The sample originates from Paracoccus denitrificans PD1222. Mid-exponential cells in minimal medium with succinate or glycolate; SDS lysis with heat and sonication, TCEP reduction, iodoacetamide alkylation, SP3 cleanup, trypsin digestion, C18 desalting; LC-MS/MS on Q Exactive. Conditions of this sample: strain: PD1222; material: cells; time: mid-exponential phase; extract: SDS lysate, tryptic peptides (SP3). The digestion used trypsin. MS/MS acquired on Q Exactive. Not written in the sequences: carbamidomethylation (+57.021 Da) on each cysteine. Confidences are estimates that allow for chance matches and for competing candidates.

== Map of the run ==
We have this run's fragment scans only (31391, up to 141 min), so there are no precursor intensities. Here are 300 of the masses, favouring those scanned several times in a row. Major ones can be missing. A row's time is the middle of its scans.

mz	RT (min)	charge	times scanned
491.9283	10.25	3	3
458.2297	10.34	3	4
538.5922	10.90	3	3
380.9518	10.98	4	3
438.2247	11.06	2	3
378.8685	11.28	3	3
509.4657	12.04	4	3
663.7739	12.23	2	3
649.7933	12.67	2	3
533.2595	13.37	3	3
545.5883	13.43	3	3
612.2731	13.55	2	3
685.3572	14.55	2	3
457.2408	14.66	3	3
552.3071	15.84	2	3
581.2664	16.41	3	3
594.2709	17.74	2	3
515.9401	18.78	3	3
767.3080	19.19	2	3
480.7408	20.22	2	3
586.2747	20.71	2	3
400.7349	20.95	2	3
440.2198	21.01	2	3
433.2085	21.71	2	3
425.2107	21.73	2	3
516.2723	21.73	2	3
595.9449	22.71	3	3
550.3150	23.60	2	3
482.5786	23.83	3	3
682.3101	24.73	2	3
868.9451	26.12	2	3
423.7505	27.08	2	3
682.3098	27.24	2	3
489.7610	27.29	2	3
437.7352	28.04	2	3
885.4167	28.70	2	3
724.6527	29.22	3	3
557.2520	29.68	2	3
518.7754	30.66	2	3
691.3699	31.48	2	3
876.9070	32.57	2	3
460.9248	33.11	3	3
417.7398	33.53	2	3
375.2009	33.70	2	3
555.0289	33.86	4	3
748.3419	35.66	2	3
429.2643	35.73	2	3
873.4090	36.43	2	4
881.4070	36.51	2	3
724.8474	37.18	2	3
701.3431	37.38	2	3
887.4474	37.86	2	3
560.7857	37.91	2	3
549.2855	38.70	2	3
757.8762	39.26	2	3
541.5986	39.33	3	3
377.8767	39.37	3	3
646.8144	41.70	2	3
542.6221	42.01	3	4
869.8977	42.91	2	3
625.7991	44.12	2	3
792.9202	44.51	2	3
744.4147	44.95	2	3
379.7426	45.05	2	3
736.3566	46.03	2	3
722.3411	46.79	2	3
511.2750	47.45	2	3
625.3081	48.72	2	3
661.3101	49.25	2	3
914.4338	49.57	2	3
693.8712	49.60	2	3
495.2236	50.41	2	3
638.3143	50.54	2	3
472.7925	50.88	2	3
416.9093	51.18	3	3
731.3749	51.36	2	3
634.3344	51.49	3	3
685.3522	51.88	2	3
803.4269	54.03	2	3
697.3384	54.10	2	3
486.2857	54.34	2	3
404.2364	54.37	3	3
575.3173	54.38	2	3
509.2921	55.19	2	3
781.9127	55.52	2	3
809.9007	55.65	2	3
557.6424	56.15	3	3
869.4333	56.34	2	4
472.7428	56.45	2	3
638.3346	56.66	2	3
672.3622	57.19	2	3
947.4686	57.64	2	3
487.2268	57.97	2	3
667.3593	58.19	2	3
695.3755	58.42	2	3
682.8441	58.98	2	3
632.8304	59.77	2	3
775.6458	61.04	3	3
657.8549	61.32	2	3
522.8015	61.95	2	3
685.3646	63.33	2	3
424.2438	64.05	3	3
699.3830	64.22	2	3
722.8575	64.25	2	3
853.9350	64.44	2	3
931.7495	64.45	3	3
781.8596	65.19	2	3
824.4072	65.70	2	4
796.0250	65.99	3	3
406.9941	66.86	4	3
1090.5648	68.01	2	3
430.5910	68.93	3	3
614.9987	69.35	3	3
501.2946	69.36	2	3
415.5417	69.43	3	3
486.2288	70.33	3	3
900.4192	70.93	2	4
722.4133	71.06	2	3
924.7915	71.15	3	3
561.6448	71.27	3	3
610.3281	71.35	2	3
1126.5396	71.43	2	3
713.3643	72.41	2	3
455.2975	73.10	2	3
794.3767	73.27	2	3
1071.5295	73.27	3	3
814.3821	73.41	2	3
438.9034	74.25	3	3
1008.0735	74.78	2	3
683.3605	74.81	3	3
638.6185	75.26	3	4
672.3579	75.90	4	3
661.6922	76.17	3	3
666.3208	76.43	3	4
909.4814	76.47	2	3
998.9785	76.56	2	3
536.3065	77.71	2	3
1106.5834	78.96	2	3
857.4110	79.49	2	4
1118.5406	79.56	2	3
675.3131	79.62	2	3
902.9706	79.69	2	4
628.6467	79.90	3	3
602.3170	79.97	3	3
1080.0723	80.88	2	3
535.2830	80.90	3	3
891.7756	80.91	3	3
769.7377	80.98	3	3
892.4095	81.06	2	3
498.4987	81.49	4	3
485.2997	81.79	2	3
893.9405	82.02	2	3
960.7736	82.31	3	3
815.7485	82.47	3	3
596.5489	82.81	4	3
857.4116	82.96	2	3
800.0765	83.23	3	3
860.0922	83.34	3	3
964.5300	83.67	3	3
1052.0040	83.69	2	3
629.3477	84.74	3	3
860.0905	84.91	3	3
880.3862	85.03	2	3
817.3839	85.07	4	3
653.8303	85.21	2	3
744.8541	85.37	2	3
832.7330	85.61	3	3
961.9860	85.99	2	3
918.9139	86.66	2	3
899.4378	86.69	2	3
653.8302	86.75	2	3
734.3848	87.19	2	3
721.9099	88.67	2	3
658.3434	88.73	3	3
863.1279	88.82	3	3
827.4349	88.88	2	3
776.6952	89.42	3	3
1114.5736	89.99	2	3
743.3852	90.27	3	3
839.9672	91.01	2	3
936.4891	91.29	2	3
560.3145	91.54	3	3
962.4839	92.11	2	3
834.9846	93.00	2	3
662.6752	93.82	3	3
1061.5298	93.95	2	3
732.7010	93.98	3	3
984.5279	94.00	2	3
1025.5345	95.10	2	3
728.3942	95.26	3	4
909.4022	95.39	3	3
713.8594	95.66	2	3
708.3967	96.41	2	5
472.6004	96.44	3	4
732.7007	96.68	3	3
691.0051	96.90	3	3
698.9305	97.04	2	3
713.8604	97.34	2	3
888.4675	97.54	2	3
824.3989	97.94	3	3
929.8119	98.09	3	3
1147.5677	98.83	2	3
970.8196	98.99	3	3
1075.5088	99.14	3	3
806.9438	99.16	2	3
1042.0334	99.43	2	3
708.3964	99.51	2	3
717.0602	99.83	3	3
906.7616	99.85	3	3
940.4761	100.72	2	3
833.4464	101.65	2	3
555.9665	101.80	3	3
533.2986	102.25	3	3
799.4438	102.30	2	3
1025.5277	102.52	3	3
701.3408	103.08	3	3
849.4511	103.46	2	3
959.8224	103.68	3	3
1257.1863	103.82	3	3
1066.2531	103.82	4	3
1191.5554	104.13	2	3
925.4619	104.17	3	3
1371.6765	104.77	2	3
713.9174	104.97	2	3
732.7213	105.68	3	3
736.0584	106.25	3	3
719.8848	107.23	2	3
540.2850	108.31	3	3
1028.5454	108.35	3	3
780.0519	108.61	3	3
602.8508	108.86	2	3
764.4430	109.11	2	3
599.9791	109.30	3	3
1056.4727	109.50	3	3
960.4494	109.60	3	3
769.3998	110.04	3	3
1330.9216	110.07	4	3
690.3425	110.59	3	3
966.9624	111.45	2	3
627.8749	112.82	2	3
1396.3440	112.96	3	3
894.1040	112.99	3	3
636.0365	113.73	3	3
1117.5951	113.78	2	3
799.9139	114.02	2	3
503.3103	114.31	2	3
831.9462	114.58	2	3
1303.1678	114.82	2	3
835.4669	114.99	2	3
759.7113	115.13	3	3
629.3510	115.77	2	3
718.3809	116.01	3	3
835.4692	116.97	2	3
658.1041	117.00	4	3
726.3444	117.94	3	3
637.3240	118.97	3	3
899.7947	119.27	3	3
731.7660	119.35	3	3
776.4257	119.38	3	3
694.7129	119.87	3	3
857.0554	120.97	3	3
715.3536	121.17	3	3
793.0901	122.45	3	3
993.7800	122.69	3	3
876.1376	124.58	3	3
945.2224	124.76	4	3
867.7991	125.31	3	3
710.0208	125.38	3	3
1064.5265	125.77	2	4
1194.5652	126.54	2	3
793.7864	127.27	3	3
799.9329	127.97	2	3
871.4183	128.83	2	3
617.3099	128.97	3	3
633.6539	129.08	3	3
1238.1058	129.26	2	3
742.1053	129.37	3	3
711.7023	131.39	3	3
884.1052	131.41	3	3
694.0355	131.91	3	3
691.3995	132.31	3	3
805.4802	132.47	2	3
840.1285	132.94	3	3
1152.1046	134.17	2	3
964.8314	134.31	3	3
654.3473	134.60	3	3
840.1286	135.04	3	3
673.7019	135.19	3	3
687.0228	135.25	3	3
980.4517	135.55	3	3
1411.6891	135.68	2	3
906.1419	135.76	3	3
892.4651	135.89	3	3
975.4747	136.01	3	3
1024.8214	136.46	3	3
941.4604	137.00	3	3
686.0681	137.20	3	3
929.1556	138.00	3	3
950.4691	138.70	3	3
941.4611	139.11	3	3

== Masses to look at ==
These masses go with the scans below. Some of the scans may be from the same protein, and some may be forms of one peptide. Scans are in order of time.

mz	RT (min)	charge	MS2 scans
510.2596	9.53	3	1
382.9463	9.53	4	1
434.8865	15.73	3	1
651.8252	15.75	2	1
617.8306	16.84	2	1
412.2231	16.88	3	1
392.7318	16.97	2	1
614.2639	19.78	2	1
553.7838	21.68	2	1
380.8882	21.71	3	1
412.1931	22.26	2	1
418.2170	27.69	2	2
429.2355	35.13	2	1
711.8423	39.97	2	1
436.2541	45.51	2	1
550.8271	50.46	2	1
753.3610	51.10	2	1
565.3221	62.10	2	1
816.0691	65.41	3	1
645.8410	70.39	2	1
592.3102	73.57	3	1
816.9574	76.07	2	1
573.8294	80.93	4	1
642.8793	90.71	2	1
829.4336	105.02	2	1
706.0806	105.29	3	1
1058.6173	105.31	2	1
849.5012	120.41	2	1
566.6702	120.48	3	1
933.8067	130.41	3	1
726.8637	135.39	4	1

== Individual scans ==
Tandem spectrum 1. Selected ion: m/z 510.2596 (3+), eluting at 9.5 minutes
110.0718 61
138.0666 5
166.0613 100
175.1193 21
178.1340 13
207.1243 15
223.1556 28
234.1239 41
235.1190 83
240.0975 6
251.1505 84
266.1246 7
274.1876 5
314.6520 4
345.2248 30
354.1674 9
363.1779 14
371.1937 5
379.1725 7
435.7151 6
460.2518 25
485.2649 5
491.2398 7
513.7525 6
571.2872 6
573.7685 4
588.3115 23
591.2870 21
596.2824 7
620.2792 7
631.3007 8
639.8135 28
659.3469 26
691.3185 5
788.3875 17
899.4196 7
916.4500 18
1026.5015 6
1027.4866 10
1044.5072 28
Peptide: IHPHQQEAQDAVR, 0.99
Source protein: TPR repeat-containing protein (Pden_1829, A1B332)
Annotated peaks: 110.0718 = Imm-H | 175.1193 = y1 | 207.1243 = internal HP-CO | 223.1556 = a2 | 235.1190 = internal HP | 251.1505 = b2 | 266.1246 = internal HQ | 274.1876 = y2 | 345.2248 = y3 | 363.1779 = internal PHQ | 371.1937 = b6^2 | 435.7151 = b7^2 | 460.2518 = y4 | 485.2649 = b4 | 491.2398 = internal PHQQ | 513.7525 = y9-H2O^2 | 571.2872 = y5-NH3 | 588.3115 = y5 | 591.2870 = y10^2 | 620.2792 = internal PHQQE | 631.3007 = y11-NH3^2 | 639.8135 = y11^2 | 659.3469 = y6 | 691.3185 = internal PHQQEA | 788.3875 = y7 | 899.4196 = y8-NH3 | 916.4500 = y8 | 1026.5015 = y9-H2O | 1027.4866 = y9-NH3 | 1044.5072 = y9

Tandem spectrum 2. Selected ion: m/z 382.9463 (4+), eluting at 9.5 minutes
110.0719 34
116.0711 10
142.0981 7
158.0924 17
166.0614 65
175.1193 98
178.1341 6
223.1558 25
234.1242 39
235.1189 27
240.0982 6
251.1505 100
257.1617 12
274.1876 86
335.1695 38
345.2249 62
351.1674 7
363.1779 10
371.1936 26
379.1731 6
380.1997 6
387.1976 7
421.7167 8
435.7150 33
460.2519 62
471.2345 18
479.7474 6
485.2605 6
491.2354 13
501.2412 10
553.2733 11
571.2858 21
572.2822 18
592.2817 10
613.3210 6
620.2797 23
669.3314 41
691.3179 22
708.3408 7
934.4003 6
The same neutral mass as scan 1, at another charge and at about the same time. Shared peaks include that scan's b2, b4, b6^2, b7^2, y1, y2, y3 and y4.
Peptide: IHPHQQEAQDAVR, 0.99
Source protein: TPR repeat-containing protein (Pden_1829, A1B332)
Annotated peaks: 110.0719 = Imm-H | 158.0924 = y1-NH3 | 175.1193 = y1 | 223.1558 = a2 | 235.1189 = internal HP | 251.1505 = b2 | 257.1617 = y2-NH3 | 274.1876 = y2 | 345.2249 = y3 | 363.1779 = internal PHQ | 371.1936 = b6^2 | 435.7150 = b7^2 | 460.2519 = y4 | 471.2345 = b8^2 | 485.2605 = b4 | 491.2354 = internal PHQQ | 571.2858 = y5-NH3 | 613.3210 = b5 | 620.2797 = internal PHQQE | 691.3179 = internal PHQQEA | 708.3408 = y12^2

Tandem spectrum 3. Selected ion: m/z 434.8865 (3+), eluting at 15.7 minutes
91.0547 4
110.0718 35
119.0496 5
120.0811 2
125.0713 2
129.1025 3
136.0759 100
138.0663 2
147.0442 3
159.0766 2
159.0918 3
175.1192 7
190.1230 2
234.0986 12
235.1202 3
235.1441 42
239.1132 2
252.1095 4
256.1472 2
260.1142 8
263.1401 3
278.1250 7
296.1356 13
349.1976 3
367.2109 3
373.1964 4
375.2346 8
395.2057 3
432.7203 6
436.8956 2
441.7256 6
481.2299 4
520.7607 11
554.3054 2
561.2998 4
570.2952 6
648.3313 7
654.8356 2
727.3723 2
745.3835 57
Peptide: YVGTHPSADVTR, 0.99
Source protein: Ribose/galactose/methyl galactoside import ATP-binding protein (Pden_1683, A1B2N6)
Annotated peaks: 110.0718 = Imm-H | 136.0759 = Imm-Y | 159.0766 = internal GT | 175.1192 = y1 | 235.1202 = internal HP | 235.1441 = a2 | 239.1132 = internal TH | 263.1401 = b2 | 278.1250 = internal GTH-H2O | 296.1356 = internal GTH | 373.1964 = y7^2 | 375.2346 = y3 | 395.2057 = internal VGTH | 432.7203 = y8-H2O^2 | 441.7256 = y8^2 | 520.7607 = y10^2 | 561.2998 = y5 | 570.2952 = y11^2 | 648.3313 = y6 | 727.3723 = y7-H2O | 745.3835 = y7

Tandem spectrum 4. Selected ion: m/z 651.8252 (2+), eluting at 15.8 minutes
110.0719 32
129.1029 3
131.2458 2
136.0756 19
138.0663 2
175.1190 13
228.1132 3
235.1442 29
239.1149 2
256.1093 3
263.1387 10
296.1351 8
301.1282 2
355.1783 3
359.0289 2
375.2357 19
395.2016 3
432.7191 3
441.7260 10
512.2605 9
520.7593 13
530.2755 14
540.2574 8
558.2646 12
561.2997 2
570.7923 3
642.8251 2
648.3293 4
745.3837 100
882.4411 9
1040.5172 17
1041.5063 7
The same neutral mass as scan 3, in a different charge state and at about the same time. The peaks in common include scan 3's b2, y1, y3, y5, y6, y7, y8^2 and y10^2.
Peptide: YVGTHPSADVTR, 0.99
Source protein: Ribose/galactose/methyl galactoside import ATP-binding protein (Pden_1683, A1B2N6)
Annotated peaks: 110.0719 = Imm-H | 136.0756 = Imm-Y | 175.1190 = y1 | 235.1442 = a2 | 239.1149 = internal TH | 263.1387 = b2 | 296.1351 = internal GTH | 375.2357 = y3 | 395.2016 = internal VGTH | 432.7191 = y8-H2O^2 | 441.7260 = y8^2 | 520.7593 = y10^2 | 530.2755 = a5 | 540.2574 = b5-H2O | 558.2646 = b5 | 561.2997 = y5 | 642.8251 = p-H2O^2 | 648.3293 = y6 | 745.3837 = y7 | 882.4411 = y8 | 1040.5172 = y10

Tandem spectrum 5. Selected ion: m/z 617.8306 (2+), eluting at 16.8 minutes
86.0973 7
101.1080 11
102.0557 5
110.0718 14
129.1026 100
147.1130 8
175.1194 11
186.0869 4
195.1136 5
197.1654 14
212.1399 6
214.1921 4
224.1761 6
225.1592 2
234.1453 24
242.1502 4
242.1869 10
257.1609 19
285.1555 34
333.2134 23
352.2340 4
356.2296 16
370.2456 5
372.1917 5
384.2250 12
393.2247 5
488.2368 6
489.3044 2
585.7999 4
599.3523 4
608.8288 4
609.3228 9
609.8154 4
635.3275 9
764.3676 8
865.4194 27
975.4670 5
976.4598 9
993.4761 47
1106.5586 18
Peptide: KIQTENQFAR, 0.99
Source protein: Homoserine O-acetyltransferase (metAA, A1BAL9)
Annotated peaks: 86.0973 = Imm-L/I | 101.1080 = a1 | 102.0557 = Imm-E | 175.1194 = y1 | 214.1921 = a2 | 224.1761 = b2-H2O | 225.1592 = b2-NH3 | 242.1502 = internal IQ | 242.1869 = b2 | 352.2340 = b3-H2O | 370.2456 = b3 | 393.2247 = y3 | 488.2368 = y8-H2O^2 | 608.8288 = p-H2O^2 | 609.3228 = p-NH3^2 | 635.3275 = y5 | 764.3676 = y6 | 865.4194 = y7 | 975.4670 = y8-H2O | 993.4761 = y8 | 1106.5586 = y9

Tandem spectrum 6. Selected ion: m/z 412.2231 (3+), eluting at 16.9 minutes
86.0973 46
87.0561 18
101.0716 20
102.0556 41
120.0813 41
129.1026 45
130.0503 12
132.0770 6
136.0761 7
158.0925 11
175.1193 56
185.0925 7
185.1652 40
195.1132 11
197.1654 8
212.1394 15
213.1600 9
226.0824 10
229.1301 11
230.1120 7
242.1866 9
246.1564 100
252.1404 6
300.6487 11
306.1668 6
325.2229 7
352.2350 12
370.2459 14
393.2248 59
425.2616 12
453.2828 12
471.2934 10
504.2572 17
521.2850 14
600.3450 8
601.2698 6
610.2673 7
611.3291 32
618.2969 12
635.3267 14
The same neutral mass as scan 5, at another charge and at about the same time. Recurring here: scan 5's b2, b3, y1, y3 and y5.
Peptide: KIQTENQFAR, 0.99
Source protein: Homoserine O-acetyltransferase (metAA, A1BAL9)
Annotated peaks: 86.0973 = Imm-L/I | 87.0561 = Imm-N | 101.0716 = Imm-Q | 102.0556 = Imm-E | 120.0813 = Imm-F | 158.0925 = y1-NH3 | 175.1193 = y1 | 229.1301 = y2-NH3 | 230.1120 = internal QT | 242.1866 = b2 | 246.1564 = y2 | 352.2350 = b3-H2O | 370.2459 = b3 | 393.2248 = y3 | 453.2828 = b4-H2O | 471.2934 = b4 | 504.2572 = y4-NH3 | 521.2850 = y4 | 618.2969 = y5-NH3 | 635.3267 = y5

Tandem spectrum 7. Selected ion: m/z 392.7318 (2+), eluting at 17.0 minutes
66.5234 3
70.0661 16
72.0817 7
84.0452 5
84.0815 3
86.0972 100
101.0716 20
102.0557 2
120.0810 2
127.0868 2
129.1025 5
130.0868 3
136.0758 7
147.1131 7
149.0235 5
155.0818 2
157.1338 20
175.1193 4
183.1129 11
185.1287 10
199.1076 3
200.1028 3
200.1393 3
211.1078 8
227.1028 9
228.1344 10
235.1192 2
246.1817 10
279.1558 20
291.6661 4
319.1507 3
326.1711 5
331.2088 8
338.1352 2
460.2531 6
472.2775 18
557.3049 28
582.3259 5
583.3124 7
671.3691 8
Peptide: LAQPEVK, 0.99
Source protein: Oligopeptide transport system permease protein OppC (Pden_1326, A1B1N7)
Annotated peaks: 70.0661 = Imm-P | 72.0817 = Imm-V | 84.0452 = Imm-E-H2O | 84.0815 = Imm-K-NH3 | 86.0972 = Imm-L/I | 101.0716 = Imm-Q | 102.0557 = Imm-E | 129.1025 = y1-H2O | 130.0868 = y1-NH3 | 147.1131 = y1 | 157.1338 = a2 | 185.1287 = b2 | 199.1076 = internal PE-CO | 200.1028 = internal AQ | 227.1028 = internal PE | 246.1817 = y2 | 291.6661 = y5-H2O^2 | 326.1711 = internal PEV | 472.2775 = y4 | 582.3259 = y5-H2O | 583.3124 = y5-NH3 | 671.3691 = y6

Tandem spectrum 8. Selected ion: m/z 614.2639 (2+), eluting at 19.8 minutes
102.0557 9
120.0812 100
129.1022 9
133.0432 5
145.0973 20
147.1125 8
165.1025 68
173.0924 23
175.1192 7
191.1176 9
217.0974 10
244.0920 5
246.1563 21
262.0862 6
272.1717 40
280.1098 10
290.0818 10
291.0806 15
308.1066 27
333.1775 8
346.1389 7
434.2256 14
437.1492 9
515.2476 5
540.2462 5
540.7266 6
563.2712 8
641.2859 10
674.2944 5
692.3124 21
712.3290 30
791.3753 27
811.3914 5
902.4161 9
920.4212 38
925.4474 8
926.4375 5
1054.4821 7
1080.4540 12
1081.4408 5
Peptide: FCEVEETGEK, 0.99
Source protein: Homoserine O-acetyltransferase (metAA, A1BAL9)
Annotated peaks: 102.0557 = Imm-E | 120.0812 = Imm-F | 129.1022 = y1-H2O | 133.0432 = Imm-C(cam) | 147.1125 = y1 | 262.0862 = internal CE-CO | 280.1098 = a2 | 290.0818 = internal CE | 308.1066 = b2 | 333.1775 = y3 | 434.2256 = y4 | 437.1492 = b3 | 540.7266 = y9^2 | 563.2712 = y5 | 674.2944 = y6-H2O | 692.3124 = y6 | 791.3753 = y7 | 902.4161 = y8-H2O | 920.4212 = y8 | 1080.4540 = y9

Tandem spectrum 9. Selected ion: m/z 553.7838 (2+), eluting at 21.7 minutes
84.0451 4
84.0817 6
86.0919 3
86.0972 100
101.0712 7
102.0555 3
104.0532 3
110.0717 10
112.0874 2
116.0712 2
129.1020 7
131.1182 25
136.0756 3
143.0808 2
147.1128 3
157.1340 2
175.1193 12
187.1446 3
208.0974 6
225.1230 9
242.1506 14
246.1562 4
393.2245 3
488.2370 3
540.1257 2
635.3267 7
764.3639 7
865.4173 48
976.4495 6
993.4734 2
Compared with scan 5, this peptide measures about 128.09 Da lighter. Shared peaks include scan 5's y1, y3, y5, y6, y7 and y8. Moved by the same mass: that scan's b3 to 242.1506 (b2 here).
Peptide: IQTENQFAR, 0.99
Source protein: Homoserine O-acetyltransferase (metAA, A1BAL9)
Annotated peaks: 84.0451 = Imm-E-H2O | 86.0972 = Imm-L/I | 101.0712 = Imm-Q | 102.0555 = Imm-E | 112.0874 = Imm-R-NH3 | 175.1193 = y1 | 225.1230 = b2-NH3 | 242.1506 = b2 | 246.1562 = y2 | 393.2245 = y3 | 488.2370 = y8-H2O^2 | 635.3267 = y5 | 764.3639 = y6 | 865.4173 = y7 | 976.4495 = y8-NH3 | 993.4734 = y8

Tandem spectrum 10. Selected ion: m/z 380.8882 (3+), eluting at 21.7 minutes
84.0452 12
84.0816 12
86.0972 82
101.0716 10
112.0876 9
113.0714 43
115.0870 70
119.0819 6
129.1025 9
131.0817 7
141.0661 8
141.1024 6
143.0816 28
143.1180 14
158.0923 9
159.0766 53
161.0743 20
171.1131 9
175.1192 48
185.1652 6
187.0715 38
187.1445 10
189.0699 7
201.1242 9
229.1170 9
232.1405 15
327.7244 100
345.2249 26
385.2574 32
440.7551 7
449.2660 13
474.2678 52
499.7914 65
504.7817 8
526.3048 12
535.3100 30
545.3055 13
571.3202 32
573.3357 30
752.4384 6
Peptide: AATQDIRPLR, 0.99
Source protein: Homoserine O-acetyltransferase (metAA, A1BAL9)
Annotated peaks: 84.0452 = Imm-Q-NH3 | 86.0972 = Imm-L/I | 101.0716 = Imm-Q | 112.0876 = Imm-R-NH3 | 115.0870 = a2 | 143.0816 = b2 | 158.0923 = y1-NH3 | 175.1192 = y1 | 201.1242 = internal DI-CO | 229.1170 = internal DI | 327.7244 = y5^2 | 385.2574 = y3 | 440.7551 = y7-NH3^2 | 449.2660 = y7^2 | 499.7914 = y8^2 | 526.3048 = y9-H2O^2 | 535.3100 = y9^2 | 752.4384 = y6-NH3

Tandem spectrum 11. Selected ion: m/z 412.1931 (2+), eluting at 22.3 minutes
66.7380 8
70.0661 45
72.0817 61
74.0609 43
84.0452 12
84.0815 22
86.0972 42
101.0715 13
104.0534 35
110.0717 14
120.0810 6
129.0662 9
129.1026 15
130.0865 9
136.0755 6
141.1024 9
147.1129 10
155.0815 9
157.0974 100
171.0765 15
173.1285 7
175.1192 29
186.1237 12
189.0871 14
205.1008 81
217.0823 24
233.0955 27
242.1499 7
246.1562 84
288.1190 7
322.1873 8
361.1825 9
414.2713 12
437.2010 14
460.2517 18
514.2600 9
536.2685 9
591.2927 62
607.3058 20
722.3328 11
Peptide: TMMVDAR, 0.90
Annotated peaks: 72.0817 = Imm-V | 74.0609 = a1 | 104.0534 = Imm-M | 175.1192 = y1 | 205.1008 = a2 | 233.0955 = b2 | 246.1562 = y2 | 361.1825 = y3 | 460.2517 = y4 | 591.2927 = y5 | 722.3328 = y6

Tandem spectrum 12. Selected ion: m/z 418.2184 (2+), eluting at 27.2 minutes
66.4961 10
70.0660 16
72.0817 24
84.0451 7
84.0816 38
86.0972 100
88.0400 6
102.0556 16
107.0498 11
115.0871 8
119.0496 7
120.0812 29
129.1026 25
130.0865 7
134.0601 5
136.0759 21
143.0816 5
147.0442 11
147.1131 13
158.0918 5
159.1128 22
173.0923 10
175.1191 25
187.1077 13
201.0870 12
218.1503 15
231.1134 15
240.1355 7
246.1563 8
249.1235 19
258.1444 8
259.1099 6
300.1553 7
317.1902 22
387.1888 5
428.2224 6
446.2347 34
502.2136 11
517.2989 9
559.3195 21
Peptide: EFIEAAR, 0.99
Source protein: Oligopeptide transport system permease protein OppC (Pden_1326, A1B1N7)
Annotated peaks: 84.0451 = Imm-E-H2O | 86.0972 = Imm-L/I | 102.0556 = a1 | 115.0871 = internal AA-CO | 120.0812 = Imm-F | 143.0816 = internal AA | 158.0918 = y1-NH3 | 173.0923 = internal EA-CO | 175.1191 = y1 | 201.0870 = internal EA | 246.1563 = y2 | 249.1235 = a2 | 259.1099 = b2-H2O | 317.1902 = y3 | 428.2224 = y4-H2O | 446.2347 = y4 | 559.3195 = y5

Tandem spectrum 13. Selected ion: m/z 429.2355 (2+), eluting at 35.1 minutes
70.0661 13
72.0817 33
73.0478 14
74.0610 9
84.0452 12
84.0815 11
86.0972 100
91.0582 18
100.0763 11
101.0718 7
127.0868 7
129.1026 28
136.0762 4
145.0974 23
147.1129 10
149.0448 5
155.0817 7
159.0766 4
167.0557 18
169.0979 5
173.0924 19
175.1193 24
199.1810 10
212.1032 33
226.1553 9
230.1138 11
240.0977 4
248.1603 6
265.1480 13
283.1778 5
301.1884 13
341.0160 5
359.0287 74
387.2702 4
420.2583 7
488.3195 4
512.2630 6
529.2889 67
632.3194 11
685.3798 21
Peptide: ATGVPAWR, 0.99
Source protein: Oligopeptide transport system permease protein OppC (Pden_1326, A1B1N7)
Annotated peaks: 70.0661 = Imm-P | 72.0817 = Imm-V | 74.0610 = Imm-T | 145.0974 = a2 | 155.0817 = b2-H2O | 173.0924 = b2 | 175.1193 = y1 | 212.1032 = b3-H2O | 230.1138 = b3 | 265.1480 = y4^2 | 512.2630 = y4-NH3 | 529.2889 = y4 | 685.3798 = y6

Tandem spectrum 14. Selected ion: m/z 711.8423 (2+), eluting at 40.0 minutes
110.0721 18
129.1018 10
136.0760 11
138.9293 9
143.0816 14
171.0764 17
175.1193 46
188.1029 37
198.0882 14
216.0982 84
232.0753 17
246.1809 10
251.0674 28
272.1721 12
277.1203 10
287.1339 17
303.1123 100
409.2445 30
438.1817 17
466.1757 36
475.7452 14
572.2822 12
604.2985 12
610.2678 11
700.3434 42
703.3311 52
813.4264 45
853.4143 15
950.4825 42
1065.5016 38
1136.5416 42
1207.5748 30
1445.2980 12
Peptide: NTAADHLQSFYR, 0.99
Source protein: Homoserine O-acetyltransferase (metAA, A1BAL9)
Annotated peaks: 110.0721 = Imm-H | 136.0760 = Imm-Y | 143.0816 = internal AA | 175.1193 = y1 | 188.1029 = a2 | 198.0882 = b2-H2O | 216.0982 = b2 | 287.1339 = b3 | 475.7452 = y7^2 | 572.2822 = y4 | 604.2985 = y10^2 | 610.2678 = b6 | 700.3434 = y5 | 703.3311 = p-NH3^2 | 813.4264 = y6 | 950.4825 = y7 | 1065.5016 = y8 | 1136.5416 = y9 | 1207.5748 = y10

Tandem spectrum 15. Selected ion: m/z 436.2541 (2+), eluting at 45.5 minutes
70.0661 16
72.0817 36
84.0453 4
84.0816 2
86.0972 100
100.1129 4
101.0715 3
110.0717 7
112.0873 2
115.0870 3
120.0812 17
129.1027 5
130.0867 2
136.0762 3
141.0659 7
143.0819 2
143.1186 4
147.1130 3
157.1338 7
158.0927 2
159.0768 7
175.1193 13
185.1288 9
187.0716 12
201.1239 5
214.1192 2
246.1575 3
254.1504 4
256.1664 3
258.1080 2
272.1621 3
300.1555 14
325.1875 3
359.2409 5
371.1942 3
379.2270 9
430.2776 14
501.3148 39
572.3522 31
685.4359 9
Peptide: ADLAAALAR, 0.99
Source protein: Ribonuclease P protein component (rnpA, A1B0E0)
Annotated peaks: 86.0972 = Imm-L/I | 112.0873 = Imm-R-NH3 | 115.0870 = internal AA-CO | 143.0819 = internal AA | 157.1338 = internal LA-CO | 158.0927 = y1-NH3 | 159.0768 = a2 | 175.1193 = y1 | 185.1288 = internal LA | 187.0716 = b2 | 214.1192 = internal AAA | 246.1575 = y2 | 256.1664 = internal LAA | 272.1621 = a3 | 300.1555 = b3 | 359.2409 = y3 | 371.1942 = b4 | 430.2776 = y4 | 501.3148 = y5 | 572.3522 = y6 | 685.4359 = y7

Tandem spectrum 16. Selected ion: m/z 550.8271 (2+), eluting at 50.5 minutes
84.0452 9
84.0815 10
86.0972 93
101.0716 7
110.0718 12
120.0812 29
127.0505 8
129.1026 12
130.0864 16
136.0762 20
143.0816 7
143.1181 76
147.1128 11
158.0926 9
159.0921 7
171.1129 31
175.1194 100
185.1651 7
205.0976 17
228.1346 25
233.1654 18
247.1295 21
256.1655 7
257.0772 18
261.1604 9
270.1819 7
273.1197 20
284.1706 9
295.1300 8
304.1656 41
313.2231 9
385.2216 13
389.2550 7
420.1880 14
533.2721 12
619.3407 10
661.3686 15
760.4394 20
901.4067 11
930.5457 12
Peptide: GIGIVYITHK, 0.99
Source protein: Ribose/galactose/methyl galactoside import ATP-binding protein (Pden_1683, A1B2N6)
Annotated peaks: 84.0815 = Imm-K-NH3 | 86.0972 = Imm-L/I | 110.0718 = Imm-H | 129.1026 = y1-H2O | 130.0864 = y1-NH3 | 136.0762 = Imm-Y | 143.1181 = a2 | 147.1128 = y1 | 171.1129 = b2 | 228.1346 = b3 | 270.1819 = internal GIV | 284.1706 = y2 | 385.2216 = y3 | 661.3686 = y5 | 760.4394 = y6 | 930.5457 = y8

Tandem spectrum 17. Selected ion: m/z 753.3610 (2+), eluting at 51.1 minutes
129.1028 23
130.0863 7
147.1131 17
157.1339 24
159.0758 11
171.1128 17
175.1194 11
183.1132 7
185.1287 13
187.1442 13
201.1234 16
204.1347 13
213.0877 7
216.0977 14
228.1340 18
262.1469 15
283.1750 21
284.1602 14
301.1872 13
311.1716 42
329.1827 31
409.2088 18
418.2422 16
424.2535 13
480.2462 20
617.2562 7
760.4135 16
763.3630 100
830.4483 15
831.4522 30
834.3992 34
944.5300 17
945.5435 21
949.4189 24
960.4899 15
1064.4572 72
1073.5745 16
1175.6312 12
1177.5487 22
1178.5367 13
Peptide: LGGTIDDAPGEAFDK, 0.99
Source protein: tRNA N6-adenosine threonylcarbamoyltransferase (tsaD, A1B3J6)
Annotated peaks: 129.1028 = y1-H2O | 130.0863 = y1-NH3 | 147.1131 = y1 | 159.0758 = internal GT | 171.1128 = b2 | 216.0977 = internal GGT | 228.1340 = b3 | 301.1872 = a4 | 311.1716 = b4-H2O | 329.1827 = b4 | 409.2088 = y3 | 424.2535 = b5-H2O | 480.2462 = y4 | 617.2562 = internal PGEAFD | 763.3630 = y7 | 834.3992 = y8 | 949.4189 = y9 | 1064.4572 = y10 | 1177.5487 = y11

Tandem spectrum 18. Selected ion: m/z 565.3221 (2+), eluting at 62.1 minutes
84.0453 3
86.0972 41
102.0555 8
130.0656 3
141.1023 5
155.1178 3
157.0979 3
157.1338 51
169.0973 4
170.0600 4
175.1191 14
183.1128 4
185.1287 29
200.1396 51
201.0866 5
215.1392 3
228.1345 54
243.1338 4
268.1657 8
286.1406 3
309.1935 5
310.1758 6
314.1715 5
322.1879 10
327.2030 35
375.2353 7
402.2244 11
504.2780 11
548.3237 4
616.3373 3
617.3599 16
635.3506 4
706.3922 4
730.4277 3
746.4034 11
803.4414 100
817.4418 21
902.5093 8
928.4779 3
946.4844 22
Peptide: NLVPASPYLR, 0.99
Source protein: Homoserine O-acetyltransferase (metAA, A1BAL9)
Annotated peaks: 86.0972 = Imm-L/I | 141.1023 = internal PA-CO | 169.0973 = internal PA | 175.1191 = y1 | 200.1396 = a2 | 228.1345 = b2 | 268.1657 = internal VPA | 309.1935 = b3-H2O | 310.1758 = b3-NH3 | 327.2030 = b3 | 402.2244 = y7^2 | 548.3237 = y4 | 635.3506 = y5 | 706.3922 = y6 | 803.4414 = y7 | 902.5093 = y8
Probable second peptide in the scan: ALEAEIESLR, 2+, precursor 565.81. Ions: 185.1287 = b2 | 314.1715 = b3 | 375.2353 = y3 | 504.2780 = y4 | 617.3599 = y5 | 746.4034 = y6 | 817.4418 = y7 | 946.4844 = y8

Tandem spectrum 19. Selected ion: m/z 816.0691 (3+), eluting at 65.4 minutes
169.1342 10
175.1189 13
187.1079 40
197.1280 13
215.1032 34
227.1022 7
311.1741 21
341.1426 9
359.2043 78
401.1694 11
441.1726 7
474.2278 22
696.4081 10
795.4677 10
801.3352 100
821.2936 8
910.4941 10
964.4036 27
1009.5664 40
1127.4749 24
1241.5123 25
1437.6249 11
Peptide: DVVSGKPINVPVNYYPDDDPSR, 0.90
Source protein: Homoserine O-acetyltransferase (metAA, A1BAL9)
Annotated peaks: 169.1342 = internal VP-CO | 175.1189 = y1 | 187.1079 = a2 | 197.1280 = internal VP | 215.1032 = b2 | 359.2043 = y3 | 401.1694 = y7^2 | 474.2278 = y4 | 801.3352 = y7 | 910.4941 = b9 | 964.4036 = y8 | 1009.5664 = b10 | 1127.4749 = y9 | 1241.5123 = y10 | 1437.6249 = y12

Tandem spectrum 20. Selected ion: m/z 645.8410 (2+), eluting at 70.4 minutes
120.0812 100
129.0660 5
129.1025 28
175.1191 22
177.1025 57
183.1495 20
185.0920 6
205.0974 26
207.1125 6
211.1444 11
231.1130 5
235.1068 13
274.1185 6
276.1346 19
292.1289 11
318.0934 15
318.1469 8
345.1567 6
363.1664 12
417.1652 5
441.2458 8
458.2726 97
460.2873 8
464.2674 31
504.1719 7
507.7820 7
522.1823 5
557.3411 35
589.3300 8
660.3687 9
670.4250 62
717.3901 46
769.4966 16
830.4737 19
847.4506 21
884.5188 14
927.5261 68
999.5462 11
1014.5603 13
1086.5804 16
Peptide: GFSDDVLVPVSR, 0.99
Source protein: Homoserine O-acetyltransferase (metAA, A1BAL9)
Annotated peaks: 120.0812 = Imm-F | 175.1191 = y1 | 177.1025 = a2 | 205.0974 = b2 | 207.1125 = internal FS-CO | 235.1068 = internal FS | 274.1185 = b3-H2O | 292.1289 = b3 | 318.0934 = internal SDD | 417.1652 = internal SDDV | 441.2458 = y4-NH3 | 458.2726 = y4 | 504.1719 = b5-H2O | 522.1823 = b5 | 557.3411 = y5 | 670.4250 = y6 | 769.4966 = y7 | 884.5188 = y8 | 999.5462 = y9 | 1086.5804 = y10

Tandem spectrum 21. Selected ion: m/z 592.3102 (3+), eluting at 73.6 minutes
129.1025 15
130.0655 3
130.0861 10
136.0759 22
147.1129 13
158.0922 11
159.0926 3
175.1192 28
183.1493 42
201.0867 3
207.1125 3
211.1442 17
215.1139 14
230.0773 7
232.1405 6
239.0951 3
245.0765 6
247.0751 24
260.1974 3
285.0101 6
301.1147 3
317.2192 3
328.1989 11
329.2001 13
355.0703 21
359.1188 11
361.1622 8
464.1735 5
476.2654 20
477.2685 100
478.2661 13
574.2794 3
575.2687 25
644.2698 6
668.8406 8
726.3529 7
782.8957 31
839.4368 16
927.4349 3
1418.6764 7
Peptide: PLLDRPGCDLSFSGLK, 0.90
Source protein: tRNA N6-adenosine threonylcarbamoyltransferase (tsaD, A1B3J6)
Annotated peaks: 129.1025 = y1-H2O | 130.0861 = y1-NH3 | 147.1129 = y1 | 183.1493 = a2 | 211.1442 = b2 | 260.1974 = y2 | 317.2192 = y3 | 668.8406 = y12^2 | 726.3529 = y13^2 | 782.8957 = y14^2 | 839.4368 = y15^2

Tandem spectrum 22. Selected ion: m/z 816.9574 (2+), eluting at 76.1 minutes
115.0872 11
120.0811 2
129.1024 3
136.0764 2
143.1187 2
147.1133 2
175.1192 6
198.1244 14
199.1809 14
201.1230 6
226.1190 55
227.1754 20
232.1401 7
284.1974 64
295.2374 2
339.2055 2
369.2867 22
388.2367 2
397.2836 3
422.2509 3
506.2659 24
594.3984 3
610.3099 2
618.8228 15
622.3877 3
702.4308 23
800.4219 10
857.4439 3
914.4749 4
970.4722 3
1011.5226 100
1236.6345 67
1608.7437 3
Peptide: LLGLPQPGGPSVEAAAR, 0.99
Source protein: tRNA N6-adenosine threonylcarbamoyltransferase (tsaD, A1B3J6)
Annotated peaks: 175.1192 = y1 | 198.1244 = internal PQ-CO | 199.1809 = a2 | 226.1190 = internal PQ | 227.1754 = b2 | 284.1974 = b3 | 339.2055 = internal LPQ | 369.2867 = a4 | 388.2367 = y4 | 397.2836 = b4 | 506.2659 = y11^2 | 594.3984 = a6 | 610.3099 = y13-NH3^2 | 618.8228 = y13^2 | 622.3877 = b6 | 702.4308 = b7-NH3 | 800.4219 = y8 | 857.4439 = y9 | 914.4749 = y10 | 1011.5226 = y11 | 1236.6345 = y13

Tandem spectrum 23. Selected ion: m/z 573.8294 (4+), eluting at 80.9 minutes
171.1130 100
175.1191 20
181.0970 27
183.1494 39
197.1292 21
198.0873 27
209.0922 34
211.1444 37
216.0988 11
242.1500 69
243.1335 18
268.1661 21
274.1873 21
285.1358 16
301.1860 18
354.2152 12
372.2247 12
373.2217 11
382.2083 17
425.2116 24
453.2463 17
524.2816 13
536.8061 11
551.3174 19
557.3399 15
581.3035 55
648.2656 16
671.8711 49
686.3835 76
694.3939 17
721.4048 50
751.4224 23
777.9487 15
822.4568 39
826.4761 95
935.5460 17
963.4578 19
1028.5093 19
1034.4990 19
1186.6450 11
Peptide: GLAAGTGLPLVGVNHLAGHALTPR, 0.99
Source protein: tRNA N6-adenosine threonylcarbamoyltransferase (tsaD, A1B3J6)
Annotated peaks: 171.1130 = b2 | 175.1191 = y1 | 183.1494 = internal LP-CO | 198.0873 = internal GTG-H2O | 211.1444 = internal LP | 216.0988 = internal GTG | 242.1500 = b3 | 268.1661 = internal GLP | 373.2217 = y3 | 453.2463 = b6-H2O | 536.8061 = y10^2 | 551.3174 = y16^3 | 557.3399 = y5 | 671.8711 = y13^2 | 694.3939 = y6 | 721.4048 = y14^2 | 751.4224 = y7 | 777.9487 = y15^2 | 822.4568 = y8 | 826.4761 = y16^2 | 935.5460 = y9 | 1186.6450 = y11
Probable second peptide in the scan: IEFHLATTDLGVSYR, 3+, precursor 574.64. Ions: 243.1335 = b2 | 425.2116 = y3 | 524.2816 = y4 | 581.3035 = y5 | 1028.5093 = b9

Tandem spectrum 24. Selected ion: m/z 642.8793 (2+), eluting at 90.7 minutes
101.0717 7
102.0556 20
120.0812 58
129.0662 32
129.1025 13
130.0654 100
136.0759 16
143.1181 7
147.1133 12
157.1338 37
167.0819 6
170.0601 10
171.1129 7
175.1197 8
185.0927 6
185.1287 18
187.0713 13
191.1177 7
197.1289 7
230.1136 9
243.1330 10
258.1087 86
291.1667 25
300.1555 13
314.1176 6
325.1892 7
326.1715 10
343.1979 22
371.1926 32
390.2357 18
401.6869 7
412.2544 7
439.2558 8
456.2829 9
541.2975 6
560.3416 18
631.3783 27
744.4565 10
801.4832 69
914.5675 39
Peptide: AGEILGIAGLVGSK, 0.99
Source protein: Ribose/galactose/methyl galactoside import ATP-binding protein (Pden_1683, A1B2N6)
Annotated peaks: 101.0717 = a2 | 102.0556 = Imm-E | 129.0662 = b2 | 129.1025 = y1-H2O | 143.1181 = internal LG-CO | 147.1133 = y1 | 157.1338 = internal IA-CO | 171.1129 = internal LG | 185.1287 = internal IA | 187.0713 = internal GE | 230.1136 = a3 | 243.1330 = internal EI | 258.1087 = b3 | 291.1667 = y3 | 300.1555 = internal GEI | 343.1979 = a4 | 371.1926 = b4 | 390.2357 = y4 | 541.2975 = b6 | 560.3416 = y6 | 631.3783 = y7 | 744.4565 = y8 | 801.4832 = y9 | 914.5675 = y10

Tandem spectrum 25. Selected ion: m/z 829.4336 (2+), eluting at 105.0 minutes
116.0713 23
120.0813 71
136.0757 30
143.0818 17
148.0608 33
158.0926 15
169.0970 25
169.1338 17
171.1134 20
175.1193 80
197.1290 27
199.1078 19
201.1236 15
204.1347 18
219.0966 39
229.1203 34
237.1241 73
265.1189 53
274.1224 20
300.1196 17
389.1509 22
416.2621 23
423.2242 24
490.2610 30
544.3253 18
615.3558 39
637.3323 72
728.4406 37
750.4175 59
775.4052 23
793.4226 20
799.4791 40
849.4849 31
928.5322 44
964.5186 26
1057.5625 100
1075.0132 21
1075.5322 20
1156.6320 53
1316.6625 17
Peptide: LDLCVEEALAQAGLR, 0.99
Source protein: tRNA N6-adenosine threonylcarbamoyltransferase (tsaD, A1B3J6)
Annotated peaks: 158.0926 = y1-NH3 | 175.1193 = y1 | 201.1236 = a2 | 229.1203 = b2 | 389.1509 = internal DLC | 416.2621 = y4 | 544.3253 = y5 | 615.3558 = y6 | 728.4406 = y7 | 799.4791 = y8 | 928.5322 = y9 | 1057.5625 = y10 | 1156.6320 = y11 | 1316.6625 = y12

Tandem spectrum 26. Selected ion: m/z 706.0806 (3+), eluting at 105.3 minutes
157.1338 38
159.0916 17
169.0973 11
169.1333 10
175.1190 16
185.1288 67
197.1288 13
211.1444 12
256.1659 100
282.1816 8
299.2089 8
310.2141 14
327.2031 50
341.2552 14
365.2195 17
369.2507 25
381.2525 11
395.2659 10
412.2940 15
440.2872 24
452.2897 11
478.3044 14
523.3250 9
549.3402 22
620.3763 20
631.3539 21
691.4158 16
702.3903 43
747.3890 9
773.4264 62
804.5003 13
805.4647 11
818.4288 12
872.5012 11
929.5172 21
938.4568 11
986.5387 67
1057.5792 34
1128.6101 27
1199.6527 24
Peptide: ALALAPAPVLAAAGGVAANQTLR, 0.99
Source protein: tRNA N6-adenosine threonylcarbamoyltransferase (tsaD, A1B3J6)
Annotated peaks: 157.1338 = a2 | 169.0973 = internal AP | 169.1333 = internal PV-CO | 175.1190 = y1 | 185.1288 = b2 | 197.1288 = internal PV | 256.1659 = b3 | 282.1816 = internal LAP | 310.2141 = internal PVL | 327.2031 = internal LAAA | 341.2552 = a4 | 365.2195 = internal PAPV | 369.2507 = b4 | 381.2525 = internal APVL | 412.2940 = a5 | 440.2872 = b5 | 452.2897 = internal PVLAA | 478.3044 = internal PAPVL | 523.3250 = internal PVLAAA | 549.3402 = internal PAPVLA | 631.3539 = y5 | 702.3903 = y6 | 773.4264 = y7 | 804.5003 = b9 | 872.5012 = y8 | 929.5172 = y9 | 986.5387 = y10 | 1057.5792 = y11 | 1128.6101 = y12 | 1199.6527 = y13

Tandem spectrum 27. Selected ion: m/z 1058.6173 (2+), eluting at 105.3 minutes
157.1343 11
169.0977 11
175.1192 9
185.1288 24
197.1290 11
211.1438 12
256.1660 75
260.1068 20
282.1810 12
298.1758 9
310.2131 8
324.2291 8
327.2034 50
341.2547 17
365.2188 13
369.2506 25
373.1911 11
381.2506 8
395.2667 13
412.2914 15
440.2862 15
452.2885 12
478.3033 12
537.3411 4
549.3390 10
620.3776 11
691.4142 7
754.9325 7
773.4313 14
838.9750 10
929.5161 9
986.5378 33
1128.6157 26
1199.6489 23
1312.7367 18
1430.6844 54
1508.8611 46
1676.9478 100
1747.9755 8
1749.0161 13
The same neutral mass as scan 26, in a different charge state and at about the same time. Recurring here: scan 26's b4, b5, y1, y7, y9, y10, y12 and y13.
Peptide: ALALAPAPVLAAAGGVAANQTLR, 0.99
Source protein: tRNA N6-adenosine threonylcarbamoyltransferase (tsaD, A1B3J6)
Annotated peaks: 157.1343 = a2 | 169.0977 = internal AP | 175.1192 = y1 | 185.1288 = b2 | 197.1290 = internal PV | 256.1660 = b3 | 282.1810 = internal LAP | 310.2131 = internal PVL | 327.2034 = internal LAAA | 341.2547 = a4 | 365.2188 = internal PAPV | 369.2506 = b4 | 381.2506 = internal APVL | 412.2914 = a5 | 440.2862 = b5 | 452.2885 = internal PVLAA | 478.3033 = internal PAPVL | 537.3411 = b6 | 549.3390 = internal PAPVLA | 754.9325 = y16^2 | 773.4313 = y7 | 838.9750 = y18^2 | 929.5161 = y9 | 986.5378 = y10 | 1128.6157 = y12 | 1199.6489 = y13 | 1312.7367 = y14 | 1508.8611 = y16 | 1676.9478 = y18 | 1747.9755 = y19

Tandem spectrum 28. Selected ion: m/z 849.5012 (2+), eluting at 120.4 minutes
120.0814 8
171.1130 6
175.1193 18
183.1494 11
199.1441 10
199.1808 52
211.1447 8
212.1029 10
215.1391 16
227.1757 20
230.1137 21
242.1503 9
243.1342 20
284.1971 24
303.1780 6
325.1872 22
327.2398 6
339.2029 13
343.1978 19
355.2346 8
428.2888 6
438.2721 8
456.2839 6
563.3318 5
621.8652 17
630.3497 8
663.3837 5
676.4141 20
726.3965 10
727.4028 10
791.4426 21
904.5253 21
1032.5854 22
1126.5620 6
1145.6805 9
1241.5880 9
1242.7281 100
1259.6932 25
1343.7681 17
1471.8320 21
Peptide: LIGATPLQIDFQLIR, 0.99
Source protein: Homoserine O-acetyltransferase (metAA, A1BAL9)
Annotated peaks: 120.0814 = Imm-F | 171.1130 = internal IG | 175.1193 = y1 | 183.1494 = internal PL-CO | 199.1808 = a2 | 211.1447 = internal PL | 212.1029 = internal GAT-H2O | 227.1757 = b2 | 230.1137 = internal GAT | 242.1503 = internal LQ | 284.1971 = b3 | 327.2398 = a4 | 339.2029 = internal PLQ | 343.1978 = internal IGAT | 355.2346 = b4 | 428.2888 = a5 | 438.2721 = b5-H2O | 456.2839 = b5 | 621.8652 = y10^2 | 663.3837 = y11-H2O^2 | 676.4141 = y5 | 791.4426 = y6 | 904.5253 = y7 | 1032.5854 = y8 | 1145.6805 = y9 | 1242.7281 = y10 | 1343.7681 = y11 | 1471.8320 = y13

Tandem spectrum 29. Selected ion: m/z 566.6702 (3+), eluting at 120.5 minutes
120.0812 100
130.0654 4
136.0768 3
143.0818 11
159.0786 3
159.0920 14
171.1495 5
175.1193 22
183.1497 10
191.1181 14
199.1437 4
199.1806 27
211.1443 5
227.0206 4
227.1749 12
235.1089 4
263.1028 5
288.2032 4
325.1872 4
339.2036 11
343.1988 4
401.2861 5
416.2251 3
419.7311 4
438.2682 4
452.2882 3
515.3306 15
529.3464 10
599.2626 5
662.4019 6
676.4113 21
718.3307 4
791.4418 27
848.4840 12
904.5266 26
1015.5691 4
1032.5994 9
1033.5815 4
Same neutral mass as scan 28, in a different charge state and at about the same time. The peaks in common include scan 28's b2, y1, y5, y6 and y7.
Peptide: LIGATPLQIDFQLIR, 0.99
Source protein: Homoserine O-acetyltransferase (metAA, A1BAL9)
Annotated peaks: 120.0812 = Imm-F | 175.1193 = y1 | 183.1497 = internal PL-CO | 199.1806 = a2 | 211.1443 = internal PL | 227.1749 = b2 | 235.1089 = internal DF-CO | 263.1028 = internal DF | 288.2032 = y2 | 339.2036 = internal PLQ | 343.1988 = internal IGAT | 401.2861 = y3 | 438.2682 = b5-H2O | 452.2882 = internal PLQI | 529.3464 = y4 | 676.4113 = y5 | 791.4418 = y6 | 904.5266 = y7

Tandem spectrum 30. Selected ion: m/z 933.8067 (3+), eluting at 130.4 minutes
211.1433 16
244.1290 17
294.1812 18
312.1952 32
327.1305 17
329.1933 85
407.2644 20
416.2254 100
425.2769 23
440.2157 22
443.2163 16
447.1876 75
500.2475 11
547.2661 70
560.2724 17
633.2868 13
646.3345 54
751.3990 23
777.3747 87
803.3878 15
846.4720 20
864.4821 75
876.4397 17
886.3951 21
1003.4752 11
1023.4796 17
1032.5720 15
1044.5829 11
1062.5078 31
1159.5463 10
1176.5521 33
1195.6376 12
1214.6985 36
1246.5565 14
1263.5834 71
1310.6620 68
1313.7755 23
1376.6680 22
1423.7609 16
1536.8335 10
Peptide: PITLPNDLPAYDILSNEGVMVMSPGR, 0.99
Source protein: Homoserine O-acetyltransferase (metAA, A1BAL9)
Annotated peaks: 211.1433 = b2 | 294.1812 = b3-H2O | 312.1952 = b3 | 327.1305 = internal PND | 329.1933 = y3 | 407.2644 = b4-H2O | 416.2254 = y4 | 425.2769 = b4 | 440.2157 = internal LPND | 447.1876 = internal PAYD | 547.2661 = y5 | 560.2724 = internal PAYDI | 646.3345 = y6 | 751.3990 = b7 | 777.3747 = y7 | 846.4720 = b8-H2O | 864.4821 = b8 | 876.4397 = y8 | 1032.5720 = b10 | 1062.5078 = y10 | 1176.5521 = y11 | 1195.6376 = b11 | 1246.5565 = y12-NH3 | 1263.5834 = y12 | 1310.6620 = b12 | 1376.6680 = y13 | 1536.8335 = b14

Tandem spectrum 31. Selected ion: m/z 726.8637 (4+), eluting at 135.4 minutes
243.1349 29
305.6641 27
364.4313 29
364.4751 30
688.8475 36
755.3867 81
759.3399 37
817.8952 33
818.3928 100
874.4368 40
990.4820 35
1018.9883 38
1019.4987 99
Peptide: HFGALTQLGTMLEELGDDRNALEAFR, 0.60
Source protein: TPR repeat-containing protein (Pden_1829, A1B332), if the peptide is right
Annotated peaks: 243.1349 = internal LE | 688.8475 = y12^2 | 755.3867 = b7 | 817.8952 = y14^2 | 874.4368 = y15^2 | 990.4820 = y17^2 | 1018.9883 = y18^2

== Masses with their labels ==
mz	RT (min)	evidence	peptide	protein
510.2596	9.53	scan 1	IHPHQQEAQDAVR	TPR repeat-containing protein (A1B332)
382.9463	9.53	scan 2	IHPHQQEAQDAVR	TPR repeat-containing protein (A1B332)
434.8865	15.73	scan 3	YVGTHPSADVTR	Ribose/galactose/methyl galactoside import ATP-binding protein (A1B2N6)
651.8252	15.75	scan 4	YVGTHPSADVTR	Ribose/galactose/methyl galactoside import ATP-binding protein (A1B2N6)
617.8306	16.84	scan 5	KIQTENQFAR	metAA
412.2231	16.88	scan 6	KIQTENQFAR	metAA
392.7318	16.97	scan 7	LAQPEVK	Oligopeptide transport system permease protein OppC (A1B1N7)
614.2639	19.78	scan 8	FCEVEETGEK	metAA
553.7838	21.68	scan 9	IQTENQFAR	metAA
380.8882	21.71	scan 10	AATQDIRPLR	metAA
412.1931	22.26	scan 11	TMMVDAR	-
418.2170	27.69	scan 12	EFIEAAR	Oligopeptide transport system permease protein OppC (A1B1N7)
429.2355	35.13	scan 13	ATGVPAWR	Oligopeptide transport system permease protein OppC (A1B1N7)
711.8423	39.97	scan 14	NTAADHLQSFYR	metAA
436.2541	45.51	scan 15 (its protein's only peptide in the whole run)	ADLAAALAR	rnpA (rests on one peptide)
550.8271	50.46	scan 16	GIGIVYITHK	Ribose/galactose/methyl galactoside import ATP-binding protein (A1B2N6)
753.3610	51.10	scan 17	LGGTIDDAPGEAFDK	tsaD
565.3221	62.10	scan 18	NLVPASPYLR	metAA
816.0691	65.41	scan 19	DVVSGKPINVPVNYYPDDDPSR	metAA
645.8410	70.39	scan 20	GFSDDVLVPVSR	metAA
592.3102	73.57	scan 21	PLLDRPGCDLSFSGLK	tsaD
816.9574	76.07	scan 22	LLGLPQPGGPSVEAAAR	tsaD
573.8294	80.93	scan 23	GLAAGTGLPLVGVNHLAGHALTPR	tsaD
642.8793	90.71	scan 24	AGEILGIAGLVGSK	Ribose/galactose/methyl galactoside import ATP-binding protein (A1B2N6)
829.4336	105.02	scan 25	LDLCVEEALAQAGLR	tsaD
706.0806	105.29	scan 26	ALALAPAPVLAAAGGVAANQTLR	tsaD
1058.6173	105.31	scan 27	ALALAPAPVLAAAGGVAANQTLR	tsaD
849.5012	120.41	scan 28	LIGATPLQIDFQLIR	metAA
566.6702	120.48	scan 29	LIGATPLQIDFQLIR	metAA
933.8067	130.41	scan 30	PITLPNDLPAYDILSNEGVMVMSPGR	metAA
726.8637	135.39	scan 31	HFGALTQLGTMLEELGDDRNALEAFR (uncertain)	TPR repeat-containing protein (A1B332), if the peptide is right

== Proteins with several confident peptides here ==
- Scans 3, 4, 16 and 24: 3 peptides of Ribose/galactose/methyl galactoside import ATP-binding protein (Pden_1683, A1B2N6). These scans cover residues 200-209, 228-239 and 287-300 of its 503 residues.
- Scans 5, 6, 8, 9, 10, 14, 18, 19, 20, 28, 29 and 30: 10 peptides of Homoserine O-acetyltransferase (metAA, A1BAL9). These scans cover residues 2-37, 47-71, 79-90, 92-101, 174-195 and 252-273 of its 308 residues.
- Scans 7, 12 and 13: 3 peptides of Oligopeptide transport system permease protein OppC (Pden_1326, A1B1N7). These scans cover residues 14-20 and 198-212 of its 307 residues.
- Scans 17, 21, 22, 23, 25, 26 and 27: 6 peptides of tRNA N6-adenosine threonylcarbamoyltransferase (tsaD, A1B3J6). These scans cover residues 59-73, 101-124, 157-171, 175-191, 203-218 and 262-284 of its 356 residues.